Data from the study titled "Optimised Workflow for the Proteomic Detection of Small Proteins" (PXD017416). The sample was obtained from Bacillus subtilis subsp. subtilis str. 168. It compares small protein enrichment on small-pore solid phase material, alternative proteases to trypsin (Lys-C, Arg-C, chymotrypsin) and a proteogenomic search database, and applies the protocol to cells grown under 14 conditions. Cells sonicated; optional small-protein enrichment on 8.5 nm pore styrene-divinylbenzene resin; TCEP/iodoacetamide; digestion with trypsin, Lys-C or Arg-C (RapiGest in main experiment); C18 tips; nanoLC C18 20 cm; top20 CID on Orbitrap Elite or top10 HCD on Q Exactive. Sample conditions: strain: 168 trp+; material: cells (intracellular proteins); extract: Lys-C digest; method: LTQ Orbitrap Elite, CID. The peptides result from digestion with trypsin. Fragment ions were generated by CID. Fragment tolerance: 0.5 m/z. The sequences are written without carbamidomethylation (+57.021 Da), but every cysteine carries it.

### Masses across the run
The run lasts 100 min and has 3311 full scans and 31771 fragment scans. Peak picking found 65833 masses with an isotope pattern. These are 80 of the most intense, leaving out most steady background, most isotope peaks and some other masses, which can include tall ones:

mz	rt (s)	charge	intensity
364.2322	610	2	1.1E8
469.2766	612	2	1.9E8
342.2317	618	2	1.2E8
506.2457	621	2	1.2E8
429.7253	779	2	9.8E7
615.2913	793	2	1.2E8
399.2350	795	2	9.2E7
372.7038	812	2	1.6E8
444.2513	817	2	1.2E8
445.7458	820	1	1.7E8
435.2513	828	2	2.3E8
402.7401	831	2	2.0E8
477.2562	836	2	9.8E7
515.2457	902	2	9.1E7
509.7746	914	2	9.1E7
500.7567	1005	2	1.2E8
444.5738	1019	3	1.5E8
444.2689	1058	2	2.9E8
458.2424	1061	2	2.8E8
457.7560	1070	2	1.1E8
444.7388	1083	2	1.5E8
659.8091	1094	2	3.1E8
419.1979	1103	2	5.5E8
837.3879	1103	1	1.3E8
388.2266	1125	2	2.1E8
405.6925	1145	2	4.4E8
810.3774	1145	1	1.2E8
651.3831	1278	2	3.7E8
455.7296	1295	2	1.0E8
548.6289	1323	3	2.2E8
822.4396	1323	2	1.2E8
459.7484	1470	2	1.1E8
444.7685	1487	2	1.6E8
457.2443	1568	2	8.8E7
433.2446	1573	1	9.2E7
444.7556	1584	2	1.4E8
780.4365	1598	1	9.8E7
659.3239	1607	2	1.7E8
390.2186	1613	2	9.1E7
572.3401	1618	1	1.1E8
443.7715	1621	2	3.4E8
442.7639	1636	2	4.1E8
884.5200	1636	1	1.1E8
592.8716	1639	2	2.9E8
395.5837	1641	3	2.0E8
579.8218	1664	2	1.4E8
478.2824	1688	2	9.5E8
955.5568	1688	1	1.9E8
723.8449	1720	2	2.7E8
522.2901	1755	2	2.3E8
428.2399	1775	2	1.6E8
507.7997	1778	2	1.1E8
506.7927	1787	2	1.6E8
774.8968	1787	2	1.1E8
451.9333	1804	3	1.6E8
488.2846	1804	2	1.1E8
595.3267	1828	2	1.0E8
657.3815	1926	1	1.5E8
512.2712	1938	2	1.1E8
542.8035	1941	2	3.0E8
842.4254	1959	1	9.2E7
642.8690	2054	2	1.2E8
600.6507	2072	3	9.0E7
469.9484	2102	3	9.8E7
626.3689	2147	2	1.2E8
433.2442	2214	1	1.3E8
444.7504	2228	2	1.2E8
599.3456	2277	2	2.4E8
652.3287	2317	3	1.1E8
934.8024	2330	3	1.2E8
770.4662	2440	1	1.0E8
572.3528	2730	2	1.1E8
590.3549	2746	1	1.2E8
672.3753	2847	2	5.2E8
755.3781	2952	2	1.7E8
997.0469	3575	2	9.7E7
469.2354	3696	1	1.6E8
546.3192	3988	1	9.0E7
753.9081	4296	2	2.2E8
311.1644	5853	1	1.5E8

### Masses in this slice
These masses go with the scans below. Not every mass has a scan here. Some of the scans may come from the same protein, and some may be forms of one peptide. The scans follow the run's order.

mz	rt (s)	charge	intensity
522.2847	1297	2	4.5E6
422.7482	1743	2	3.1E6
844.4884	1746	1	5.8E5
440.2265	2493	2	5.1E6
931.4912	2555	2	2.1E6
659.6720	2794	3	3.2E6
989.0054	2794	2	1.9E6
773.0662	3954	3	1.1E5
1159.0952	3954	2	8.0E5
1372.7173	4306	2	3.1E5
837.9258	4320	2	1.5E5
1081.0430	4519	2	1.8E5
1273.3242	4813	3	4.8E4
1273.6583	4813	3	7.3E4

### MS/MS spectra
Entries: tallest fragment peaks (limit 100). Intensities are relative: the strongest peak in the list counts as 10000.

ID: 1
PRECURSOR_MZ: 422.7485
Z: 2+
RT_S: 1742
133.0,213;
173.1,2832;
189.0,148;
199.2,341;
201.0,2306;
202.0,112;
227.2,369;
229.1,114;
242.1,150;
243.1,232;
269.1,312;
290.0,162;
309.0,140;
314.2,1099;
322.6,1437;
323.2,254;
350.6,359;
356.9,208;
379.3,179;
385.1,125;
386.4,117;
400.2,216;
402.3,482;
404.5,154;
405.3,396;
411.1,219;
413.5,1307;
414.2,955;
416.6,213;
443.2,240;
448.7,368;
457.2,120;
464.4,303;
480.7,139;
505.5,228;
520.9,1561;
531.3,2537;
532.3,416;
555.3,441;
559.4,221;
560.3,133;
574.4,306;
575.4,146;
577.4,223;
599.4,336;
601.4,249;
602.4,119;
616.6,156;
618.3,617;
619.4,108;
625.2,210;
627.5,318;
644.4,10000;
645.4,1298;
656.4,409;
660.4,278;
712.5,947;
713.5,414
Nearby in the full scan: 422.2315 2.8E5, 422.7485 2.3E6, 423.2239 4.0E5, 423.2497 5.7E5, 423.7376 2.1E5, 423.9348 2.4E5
Identified fragments: y1 +N (133.0) | y3 +RL (402.3) | y4 +E (531.3) | y5 +L (644.4) | y5²⁺ (322.6) | b2 +SL (201.0) | b3 +L (314.2) | b4 +E (443.2) | b5 +R (599.4) | b6 +L (712.5) | y5-NH3 (627.5) | a2 (173.1) | parent-H2O²⁺ (413.5) | y4+i (532.3) | y5+i (645.4) | b6+i (713.5)
Peptide: SLLERLN (prob. 99%)

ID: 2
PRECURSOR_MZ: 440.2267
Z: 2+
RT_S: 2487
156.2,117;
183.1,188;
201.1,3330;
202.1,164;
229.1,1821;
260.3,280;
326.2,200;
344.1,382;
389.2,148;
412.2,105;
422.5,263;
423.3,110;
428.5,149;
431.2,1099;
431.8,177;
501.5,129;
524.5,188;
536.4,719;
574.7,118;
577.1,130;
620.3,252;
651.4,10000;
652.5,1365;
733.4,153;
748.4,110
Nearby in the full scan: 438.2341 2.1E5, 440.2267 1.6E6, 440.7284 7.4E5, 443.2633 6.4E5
Identified fragments: y2 +LK (260.3) | y4 +FE (536.4) | y5 +D (651.4) | b2 +N[Deamidated]L (229.1) | b3 +D (344.1) | b5 +FE (620.3) | a2 (201.1) | parent-H2O²⁺ (431.2) | y5+i (652.5)
Peptide: N[Deamidated]LDFELK (prob. 50%); else N[Deamidated]IDFEIK (prob. 50%)

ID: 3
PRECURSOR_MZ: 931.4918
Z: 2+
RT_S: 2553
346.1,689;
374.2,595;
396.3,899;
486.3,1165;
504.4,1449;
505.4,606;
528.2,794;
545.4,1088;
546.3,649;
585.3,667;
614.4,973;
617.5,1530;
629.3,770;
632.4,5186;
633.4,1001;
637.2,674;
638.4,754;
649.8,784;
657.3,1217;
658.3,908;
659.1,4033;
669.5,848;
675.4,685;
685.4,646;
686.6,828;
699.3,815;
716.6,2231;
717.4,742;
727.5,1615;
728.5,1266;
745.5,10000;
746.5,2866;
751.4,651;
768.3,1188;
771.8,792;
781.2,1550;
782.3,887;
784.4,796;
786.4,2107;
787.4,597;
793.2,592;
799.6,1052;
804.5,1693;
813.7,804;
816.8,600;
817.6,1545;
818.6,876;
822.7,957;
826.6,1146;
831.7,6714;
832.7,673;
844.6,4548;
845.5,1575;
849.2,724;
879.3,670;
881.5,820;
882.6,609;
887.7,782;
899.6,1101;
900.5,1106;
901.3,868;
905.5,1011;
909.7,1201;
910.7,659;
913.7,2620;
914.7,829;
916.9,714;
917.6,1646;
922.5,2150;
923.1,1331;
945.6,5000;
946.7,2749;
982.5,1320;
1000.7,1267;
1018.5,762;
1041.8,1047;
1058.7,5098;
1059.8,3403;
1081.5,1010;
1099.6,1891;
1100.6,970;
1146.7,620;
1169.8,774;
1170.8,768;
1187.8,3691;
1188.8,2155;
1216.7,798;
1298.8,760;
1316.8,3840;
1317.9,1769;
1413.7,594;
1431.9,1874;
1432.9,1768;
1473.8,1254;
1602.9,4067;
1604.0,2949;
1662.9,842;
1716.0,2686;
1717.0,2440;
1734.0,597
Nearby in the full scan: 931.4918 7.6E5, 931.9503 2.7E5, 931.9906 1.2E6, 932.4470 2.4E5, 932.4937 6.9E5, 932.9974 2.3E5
Identified fragments: y4 (545.4) | y5 +S (632.4) | y6 +L (745.5) | y7 +V (844.6) | y8 +T (945.6) | y9 +L (1058.7) | y10 +E (1187.8) | y11 +E (1316.8) | y11²⁺ (659.1) | y12 +D (1431.9) | y12²⁺ (716.6) | y13²⁺ +E (781.2) | y14²⁺ +T (831.7) | b5 (546.3) | b6 +E (675.4) | b7 +E (804.5) | b8 +L (917.6) | b9 +T (1018.5) | b13 (1473.8) | b14 +E (1602.9) | b15 +L (1716.0) | y5-H2O (614.4) | y6-H2O (727.5) | y7-H2O (826.6) | y10-H2O (1169.8) | y11-H2O (1298.8) | y14-H2O²⁺ (822.7) | b5-H2O (528.2) | b6-H2O (657.3) | b7-H2O (786.4) | b10-H2O (1099.6) | parent-H2O²⁺ (922.5) | y5+i (633.4) | y6+i (746.5) | y7+i (845.5) | y8+i (946.7) | y9+i (1059.8) | b10-H2O+i (1100.6) | y10+i (1188.8) | y11+i (1317.9) | y12+i (1432.9) | b14+i (1604.0) | b15+i (1717.0)
Peptide: SLTEDEELTVLSRELK (prob. 99%)

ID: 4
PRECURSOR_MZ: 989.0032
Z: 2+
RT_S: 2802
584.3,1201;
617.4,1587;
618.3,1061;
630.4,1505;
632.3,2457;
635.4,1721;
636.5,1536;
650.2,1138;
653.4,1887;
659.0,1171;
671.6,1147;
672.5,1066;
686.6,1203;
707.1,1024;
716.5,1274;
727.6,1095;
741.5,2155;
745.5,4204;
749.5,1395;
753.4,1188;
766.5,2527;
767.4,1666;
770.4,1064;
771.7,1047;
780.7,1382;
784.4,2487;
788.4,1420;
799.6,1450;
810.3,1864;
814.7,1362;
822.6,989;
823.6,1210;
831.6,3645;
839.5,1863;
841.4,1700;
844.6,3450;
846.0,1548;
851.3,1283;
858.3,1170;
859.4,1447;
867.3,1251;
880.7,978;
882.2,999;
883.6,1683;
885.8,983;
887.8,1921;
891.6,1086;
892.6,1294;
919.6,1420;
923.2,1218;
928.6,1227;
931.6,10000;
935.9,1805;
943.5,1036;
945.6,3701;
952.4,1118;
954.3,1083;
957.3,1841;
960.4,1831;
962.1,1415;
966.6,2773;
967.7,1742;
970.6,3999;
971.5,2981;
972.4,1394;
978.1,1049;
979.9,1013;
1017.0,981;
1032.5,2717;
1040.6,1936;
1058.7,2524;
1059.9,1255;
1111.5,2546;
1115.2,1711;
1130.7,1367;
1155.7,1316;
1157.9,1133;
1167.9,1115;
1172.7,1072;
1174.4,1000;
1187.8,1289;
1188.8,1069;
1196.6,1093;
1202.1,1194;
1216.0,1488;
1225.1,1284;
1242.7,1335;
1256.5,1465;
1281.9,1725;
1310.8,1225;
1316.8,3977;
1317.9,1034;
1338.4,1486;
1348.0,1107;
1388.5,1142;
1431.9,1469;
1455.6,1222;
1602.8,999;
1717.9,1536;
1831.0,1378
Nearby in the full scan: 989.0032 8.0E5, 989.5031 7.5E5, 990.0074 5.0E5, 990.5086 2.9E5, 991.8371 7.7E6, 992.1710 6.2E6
Relative to scan 3, this peptide measures about 115.02 Da heavier. The peaks in common include scan 3's y8, y9, y10, y11, y11²⁺, y12, y12²⁺ and y14²⁺. Moved by the same mass: scan 3's b8 to 1032.5 (b9 here), b14 to 1717.9 (b15 here), b15 to 1831.0 (b16 here).
Identified fragments: y5 (632.3) | y6 +L (745.5) | y7 +V (844.6) | y8 +T (945.6) | y9 +L (1058.7) | y10 +E (1187.8) | y11 +E (1316.8) | y11²⁺ (659.0) | y12 +D (1431.9) | y12²⁺ (716.5) | y14²⁺ +TE (831.6) | y16²⁺ +SL (931.6) | b9 (1032.5) | b15 (1717.9) | b16 +L (1831.0) | y8-NH3 (928.6) | y9+i (1059.9) | y10+i (1188.8) | y11+i (1317.9)
Peptide: DSLTEDEELTVLSRELK (prob. 99%)

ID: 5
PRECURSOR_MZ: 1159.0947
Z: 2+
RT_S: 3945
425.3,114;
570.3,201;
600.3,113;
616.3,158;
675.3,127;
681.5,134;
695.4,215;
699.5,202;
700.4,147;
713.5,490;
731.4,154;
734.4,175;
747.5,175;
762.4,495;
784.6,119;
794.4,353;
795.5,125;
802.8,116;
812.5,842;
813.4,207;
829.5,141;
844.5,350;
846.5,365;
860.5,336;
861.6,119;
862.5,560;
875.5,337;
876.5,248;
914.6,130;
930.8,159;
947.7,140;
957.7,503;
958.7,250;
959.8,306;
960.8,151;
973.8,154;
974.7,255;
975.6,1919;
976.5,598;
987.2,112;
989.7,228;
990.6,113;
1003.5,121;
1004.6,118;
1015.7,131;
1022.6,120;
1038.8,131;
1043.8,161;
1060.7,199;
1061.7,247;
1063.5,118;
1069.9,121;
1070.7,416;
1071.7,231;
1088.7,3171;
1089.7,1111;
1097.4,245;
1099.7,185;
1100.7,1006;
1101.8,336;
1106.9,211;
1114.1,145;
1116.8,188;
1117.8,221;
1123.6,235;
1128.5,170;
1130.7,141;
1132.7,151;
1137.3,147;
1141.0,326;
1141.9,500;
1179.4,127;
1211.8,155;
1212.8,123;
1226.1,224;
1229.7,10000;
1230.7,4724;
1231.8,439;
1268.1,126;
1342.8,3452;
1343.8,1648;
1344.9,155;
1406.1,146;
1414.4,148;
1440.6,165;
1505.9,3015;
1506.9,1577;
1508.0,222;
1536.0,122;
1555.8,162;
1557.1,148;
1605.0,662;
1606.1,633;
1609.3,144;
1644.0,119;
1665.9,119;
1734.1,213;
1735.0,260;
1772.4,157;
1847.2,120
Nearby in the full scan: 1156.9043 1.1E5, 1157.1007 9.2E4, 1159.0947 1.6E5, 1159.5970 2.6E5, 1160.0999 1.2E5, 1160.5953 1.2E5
Identified fragments: y6 (762.4) | y7 +L (875.5) | y10 +PEQ (1229.7) | y11 +L (1342.8) | y12 +Y (1505.9) | y13 +V (1605.0) | y14 +E (1734.1) | b6 (713.5) | b7 +V (812.5) | b8 +Y (975.6) | b9 +L (1088.7) | b6-H2O (695.4) | b8-H2O (957.7) | b9-H2O (1070.7) | b7+i (813.4) | b8-H2O+i (958.7) | b8+i (976.5) | b9-H2O+i (1071.7) | b9+i (1089.7) | y10+i (1230.7) | y11+i (1343.8) | y12+i (1506.9) | y13+i (1606.1) | y14+i (1735.0)
Peptide: ELDILEVYLPEQLSEEELR (prob. 99%)

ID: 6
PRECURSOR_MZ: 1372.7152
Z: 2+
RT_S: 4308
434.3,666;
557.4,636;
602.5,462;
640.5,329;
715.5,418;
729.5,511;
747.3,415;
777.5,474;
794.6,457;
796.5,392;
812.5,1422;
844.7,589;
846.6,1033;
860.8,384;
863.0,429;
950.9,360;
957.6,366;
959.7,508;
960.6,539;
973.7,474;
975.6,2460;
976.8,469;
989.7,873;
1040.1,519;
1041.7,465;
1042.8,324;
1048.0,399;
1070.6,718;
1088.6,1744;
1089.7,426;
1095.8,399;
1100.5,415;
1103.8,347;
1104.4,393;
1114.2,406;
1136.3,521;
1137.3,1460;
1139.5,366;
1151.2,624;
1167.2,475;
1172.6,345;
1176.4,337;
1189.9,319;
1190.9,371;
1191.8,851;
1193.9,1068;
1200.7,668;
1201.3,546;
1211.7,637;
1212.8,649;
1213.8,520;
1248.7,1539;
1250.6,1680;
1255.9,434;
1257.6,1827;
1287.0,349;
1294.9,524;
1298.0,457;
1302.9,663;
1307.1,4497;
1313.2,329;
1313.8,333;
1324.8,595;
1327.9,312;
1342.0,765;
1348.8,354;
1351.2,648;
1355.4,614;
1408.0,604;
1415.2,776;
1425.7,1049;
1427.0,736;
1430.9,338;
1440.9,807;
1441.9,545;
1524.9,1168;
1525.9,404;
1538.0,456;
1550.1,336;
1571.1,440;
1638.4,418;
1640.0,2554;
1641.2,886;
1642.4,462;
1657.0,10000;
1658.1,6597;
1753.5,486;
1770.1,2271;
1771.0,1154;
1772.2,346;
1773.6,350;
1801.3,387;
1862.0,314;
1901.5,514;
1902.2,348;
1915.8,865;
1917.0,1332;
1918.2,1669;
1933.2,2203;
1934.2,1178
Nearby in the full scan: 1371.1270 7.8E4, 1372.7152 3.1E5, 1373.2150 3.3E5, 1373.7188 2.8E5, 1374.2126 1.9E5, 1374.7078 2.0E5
Relative to scan 5, the neutral mass is about 427.24 Da heavier. The peaks in common include that scan's b7, b8 and b9. Moved by the same mass: that scan's y7 to 1302.9 (y11 here), y10 to 1657.0 (y14 here), y11 to 1770.1 (y15 here), y12 to 1933.2 (y16 here).
Identified fragments: y5 (602.5) | y6 +L (715.5) | y7 +E (844.7) | y8 +E (973.7) | y11 +LSE (1302.9) | y12 +Q (1430.9) | y14 +PE (1657.0) | y15 +L (1770.1) | y16 +Y (1933.2) | b7 (812.5) | b8 +Y (975.6) | b9 +L (1088.6) | b21²⁺ (1257.6) | b22²⁺ +V (1307.1) | y10-NH3 (1172.6) | y14-NH3 (1640.0) | b7-H2O (794.6) | b8-H2O (957.6) | b9-H2O (1070.6) | b20-H2O²⁺ (1191.8) | b8+i (976.8) | b9+i (1089.7) | y14-NH3+i (1641.2) | y14+i (1658.1) | y15+i (1771.0) | y16+i (1934.2)
Peptide: ELDILEVYLPEQLSEEELRTIVN (prob. 99%)

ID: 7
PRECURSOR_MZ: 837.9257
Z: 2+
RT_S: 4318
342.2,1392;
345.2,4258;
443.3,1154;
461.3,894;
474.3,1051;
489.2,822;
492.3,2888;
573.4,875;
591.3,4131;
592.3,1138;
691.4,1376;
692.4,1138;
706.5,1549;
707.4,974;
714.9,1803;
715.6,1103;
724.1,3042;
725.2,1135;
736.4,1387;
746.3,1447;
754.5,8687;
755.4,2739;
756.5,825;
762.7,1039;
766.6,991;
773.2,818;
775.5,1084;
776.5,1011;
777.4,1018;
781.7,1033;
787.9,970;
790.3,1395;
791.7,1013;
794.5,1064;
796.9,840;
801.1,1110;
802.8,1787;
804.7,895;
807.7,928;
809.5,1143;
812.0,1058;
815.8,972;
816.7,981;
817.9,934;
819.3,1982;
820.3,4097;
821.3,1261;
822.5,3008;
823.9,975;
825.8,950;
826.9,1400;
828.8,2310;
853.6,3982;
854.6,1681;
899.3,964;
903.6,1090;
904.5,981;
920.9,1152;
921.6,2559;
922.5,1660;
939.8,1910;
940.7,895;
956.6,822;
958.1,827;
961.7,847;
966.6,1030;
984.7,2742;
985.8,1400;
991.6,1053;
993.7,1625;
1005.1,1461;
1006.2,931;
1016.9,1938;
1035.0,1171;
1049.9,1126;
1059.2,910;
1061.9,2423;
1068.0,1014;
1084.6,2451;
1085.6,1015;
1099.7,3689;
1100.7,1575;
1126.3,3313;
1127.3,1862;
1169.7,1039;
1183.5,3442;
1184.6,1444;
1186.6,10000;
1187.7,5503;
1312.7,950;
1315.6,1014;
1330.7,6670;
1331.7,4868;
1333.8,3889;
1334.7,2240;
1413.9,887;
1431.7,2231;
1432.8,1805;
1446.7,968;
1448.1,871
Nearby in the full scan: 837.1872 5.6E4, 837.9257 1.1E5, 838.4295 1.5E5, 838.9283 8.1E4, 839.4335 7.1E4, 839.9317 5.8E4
Identified fragments: y3 +TPK (345.2) | y4 +F (492.3) | y5 +V (591.3) | y6 +Y (754.5) | y7 +V (853.6) | y8 +M (984.7) | y9 +D (1099.7) | y10 +S (1186.6) | y11 +F (1333.8) | y12 +L (1446.7) | y12²⁺ (724.1) | b3 +IDL (342.2) | b4 +F (489.2) | b6 +SD (691.4) | b7 +M (822.5) | b8 +V (921.6) | b9 +Y (1084.6) | b10 +V (1183.5) | b11 +F (1330.7) | b12 +T (1431.7) | y4-H2O (474.3) | y5-H2O (573.4) | y6-H2O (736.4) | b8-H2O (903.6) | b11-H2O (1312.7) | a4 (461.3) | y5+i (592.3) | y6+i (755.4) | y7+i (854.6) | b8+i (922.5) | y8+i (985.8) | b9+i (1085.6) | y9+i (1100.7) | b10+i (1184.6) | y10+i (1187.7) | b11+i (1331.7) | y11+i (1334.7) | b12+i (1432.8)
Peptide: IDLFSDMVYVFTPK (prob. 99%)

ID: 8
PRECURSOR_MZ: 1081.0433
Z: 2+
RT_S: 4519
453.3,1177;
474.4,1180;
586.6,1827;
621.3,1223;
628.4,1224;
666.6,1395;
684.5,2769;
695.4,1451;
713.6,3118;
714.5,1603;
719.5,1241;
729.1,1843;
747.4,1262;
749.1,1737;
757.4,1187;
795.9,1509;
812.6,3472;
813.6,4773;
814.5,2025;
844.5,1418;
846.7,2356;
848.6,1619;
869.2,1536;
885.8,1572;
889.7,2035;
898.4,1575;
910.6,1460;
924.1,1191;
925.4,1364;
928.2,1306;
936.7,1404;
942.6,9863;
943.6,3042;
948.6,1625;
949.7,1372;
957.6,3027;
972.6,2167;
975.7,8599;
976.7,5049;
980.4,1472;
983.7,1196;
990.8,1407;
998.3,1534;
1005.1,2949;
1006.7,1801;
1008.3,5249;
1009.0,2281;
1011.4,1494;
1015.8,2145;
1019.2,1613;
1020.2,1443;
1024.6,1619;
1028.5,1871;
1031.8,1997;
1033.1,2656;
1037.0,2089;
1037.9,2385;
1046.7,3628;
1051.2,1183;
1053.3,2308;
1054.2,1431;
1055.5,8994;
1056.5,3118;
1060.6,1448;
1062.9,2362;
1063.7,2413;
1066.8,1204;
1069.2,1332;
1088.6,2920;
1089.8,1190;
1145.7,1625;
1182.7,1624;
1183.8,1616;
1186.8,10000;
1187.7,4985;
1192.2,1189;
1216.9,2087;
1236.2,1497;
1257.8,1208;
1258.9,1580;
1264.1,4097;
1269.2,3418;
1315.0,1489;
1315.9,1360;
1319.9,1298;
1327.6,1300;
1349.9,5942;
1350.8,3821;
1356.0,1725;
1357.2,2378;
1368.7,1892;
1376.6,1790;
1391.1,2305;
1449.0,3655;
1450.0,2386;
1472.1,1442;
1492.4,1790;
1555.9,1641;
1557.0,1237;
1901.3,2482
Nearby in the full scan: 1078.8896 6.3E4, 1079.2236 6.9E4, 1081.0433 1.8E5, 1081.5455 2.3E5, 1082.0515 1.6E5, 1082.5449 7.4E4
Relative to scan 5, the neutral mass is about 156.10 Da lighter. Shared peaks include that scan's b6, b7 and b8. Shifted by that mass: that scan's y7 to 719.5 (y6 here), y11 to 1186.8 (y10 here), y12 to 1349.9 (y11 here), y13 to 1449.0 (y12 here).
Identified fragments: y6 (719.5) | y8 +EQ (976.7) | y10 +LP (1186.8) | y11 +Y (1349.9) | y12 +V (1449.0) | b6 (713.6) | b7 +V (812.6) | b8 +Y (975.7) | b11 +LPE (1315.0) | b13 +QL (1555.9) | b6+i (714.5) | y10+i (1187.7) | b11+i (1315.9) | y11+i (1350.8) | y12+i (1450.0) | b13+i (1557.0)
Peptide: ELDILEVYLPEQLSEEEL (prob. 99%)

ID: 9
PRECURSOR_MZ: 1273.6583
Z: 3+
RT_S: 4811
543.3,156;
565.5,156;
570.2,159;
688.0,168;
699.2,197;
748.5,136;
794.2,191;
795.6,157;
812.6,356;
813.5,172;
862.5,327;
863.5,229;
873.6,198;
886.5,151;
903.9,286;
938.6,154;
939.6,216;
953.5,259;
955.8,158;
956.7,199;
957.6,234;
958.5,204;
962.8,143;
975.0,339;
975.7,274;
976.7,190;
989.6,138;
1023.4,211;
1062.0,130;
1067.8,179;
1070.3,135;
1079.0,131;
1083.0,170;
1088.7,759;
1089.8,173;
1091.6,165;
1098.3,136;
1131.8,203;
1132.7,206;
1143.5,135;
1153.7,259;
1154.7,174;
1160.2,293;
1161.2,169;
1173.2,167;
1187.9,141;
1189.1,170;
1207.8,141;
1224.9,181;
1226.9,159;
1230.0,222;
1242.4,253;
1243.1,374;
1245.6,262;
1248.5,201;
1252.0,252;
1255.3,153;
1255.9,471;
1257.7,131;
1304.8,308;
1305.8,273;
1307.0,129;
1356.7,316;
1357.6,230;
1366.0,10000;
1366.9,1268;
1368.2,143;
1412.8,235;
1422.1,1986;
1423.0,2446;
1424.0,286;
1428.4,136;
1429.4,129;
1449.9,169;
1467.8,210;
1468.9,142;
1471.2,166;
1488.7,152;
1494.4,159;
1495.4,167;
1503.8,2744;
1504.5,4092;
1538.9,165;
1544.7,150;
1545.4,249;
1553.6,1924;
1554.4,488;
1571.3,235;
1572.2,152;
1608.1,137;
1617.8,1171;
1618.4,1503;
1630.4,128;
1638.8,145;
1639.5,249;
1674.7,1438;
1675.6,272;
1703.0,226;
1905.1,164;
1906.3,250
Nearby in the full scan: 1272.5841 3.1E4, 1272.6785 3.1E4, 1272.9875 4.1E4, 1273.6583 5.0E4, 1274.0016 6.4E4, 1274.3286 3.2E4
Identified fragments: y25²⁺ (1366.0) | y26²⁺ +L (1422.1) | y27²⁺ +Y (1503.8) | y28²⁺ +V (1553.6) | y29²⁺ +E (1617.8) | y30²⁺ +L (1674.7) | b7 (812.6) | b8 +Y (975.7) | b27²⁺ (1571.3) | b8-H2O (957.6) | b7+i (813.5) | b8+i (976.7)
Peptide: ELDILEVYLPEQLSEEELRTIVN[Deamidated]ETIAEVGASSK with an M+1 precursor (prob. 45%); else ELDILEVYLPEQ[Deamidated]LSEEELRTIVNETIAEVGASSK with an M+1 precursor (prob. 40%)

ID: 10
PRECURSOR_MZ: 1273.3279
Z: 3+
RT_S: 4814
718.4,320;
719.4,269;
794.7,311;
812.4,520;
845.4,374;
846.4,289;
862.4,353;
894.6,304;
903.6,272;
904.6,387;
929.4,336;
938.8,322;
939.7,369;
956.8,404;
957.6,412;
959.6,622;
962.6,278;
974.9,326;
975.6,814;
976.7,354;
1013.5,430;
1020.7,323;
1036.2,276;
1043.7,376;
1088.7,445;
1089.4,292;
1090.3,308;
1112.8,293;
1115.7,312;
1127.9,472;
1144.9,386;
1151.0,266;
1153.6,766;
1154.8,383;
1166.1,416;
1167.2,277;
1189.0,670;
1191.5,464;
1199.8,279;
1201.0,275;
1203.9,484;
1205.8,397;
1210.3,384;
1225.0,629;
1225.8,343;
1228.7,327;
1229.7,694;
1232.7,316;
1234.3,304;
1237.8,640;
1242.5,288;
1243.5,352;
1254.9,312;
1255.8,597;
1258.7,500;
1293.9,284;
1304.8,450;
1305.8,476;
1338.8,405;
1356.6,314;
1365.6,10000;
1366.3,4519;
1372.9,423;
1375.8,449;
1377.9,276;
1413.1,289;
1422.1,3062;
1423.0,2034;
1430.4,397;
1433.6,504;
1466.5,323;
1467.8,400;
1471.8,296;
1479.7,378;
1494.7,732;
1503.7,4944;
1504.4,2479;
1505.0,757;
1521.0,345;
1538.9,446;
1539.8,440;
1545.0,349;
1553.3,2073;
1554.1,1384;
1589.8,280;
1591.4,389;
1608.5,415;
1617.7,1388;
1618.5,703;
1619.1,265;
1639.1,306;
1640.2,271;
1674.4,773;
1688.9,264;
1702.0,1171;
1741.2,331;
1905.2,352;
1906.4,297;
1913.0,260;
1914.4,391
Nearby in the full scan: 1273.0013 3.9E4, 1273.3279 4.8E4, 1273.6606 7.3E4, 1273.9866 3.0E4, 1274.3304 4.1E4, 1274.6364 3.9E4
Identified fragments: y10 (962.6) | y25²⁺ (1365.6) | y26²⁺ +L (1422.1) | y27²⁺ +Y (1503.7) | y28²⁺ +V (1553.3) | y29²⁺ +E (1617.7) | b7 (812.4) | b8 +Y (975.6) | b8+i (976.7)
Peptide: ELDILEVYLPEQLSEEELRTIVN[Deamidated]ETIAEVGASSK (prob. 20%); else ELDILEVYLPEQ[Deamidated]LSEEELRTIVNETIAEVGASSK (prob. 15%)

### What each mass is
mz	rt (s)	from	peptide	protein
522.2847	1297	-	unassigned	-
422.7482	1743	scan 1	SLLERLN	yqeY
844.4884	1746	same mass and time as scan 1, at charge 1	SLLERLN	yqeY
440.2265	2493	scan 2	N[Deamidated]LDFELK (I or L uncertain)	relA (or a close relative)
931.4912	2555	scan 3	SLTEDEELTVLSRELK	yqeY
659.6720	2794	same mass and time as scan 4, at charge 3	DSLTEDEELTVLSRELK	yqeY
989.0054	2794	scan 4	DSLTEDEELTVLSRELK	yqeY
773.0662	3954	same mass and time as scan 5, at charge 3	ELDILEVYLPEQLSEEELR	yqeY
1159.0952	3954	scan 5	ELDILEVYLPEQLSEEELR	yqeY
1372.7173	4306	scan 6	ELDILEVYLPEQLSEEELRTIVN	yqeY
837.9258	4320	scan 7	IDLFSDMVYVFTPK	relA
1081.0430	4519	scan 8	ELDILEVYLPEQLSEEEL	yqeY
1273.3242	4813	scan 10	ELDILEVYLPEQLSEEELRTIVN[Deamidated]ETIAEVGASSK (only a guess)	yqeY, if the peptide is right
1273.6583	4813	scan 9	ELDILEVYLPEQLSEEELRTIVN[Deamidated]ETIAEVGASSK with an M+1 precursor (uncertain)	yqeY

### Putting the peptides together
- Scans 1, 3, 4, 5, 6, 8 and 9: 7 peptides of Uncharacterized protein YqeY (yqeY, P54464). These scans cover residues 2-8, 43-59 and 83-116 of its 148 residues. Scan 10 may belong here too.
- Scans 2 and 7: 2 peptides of GTP pyrophosphokinase (relA, O54408). These scans cover residues 387-400 and 503-509 of its 734 residues. 1 of the peptides could also come from a close relative.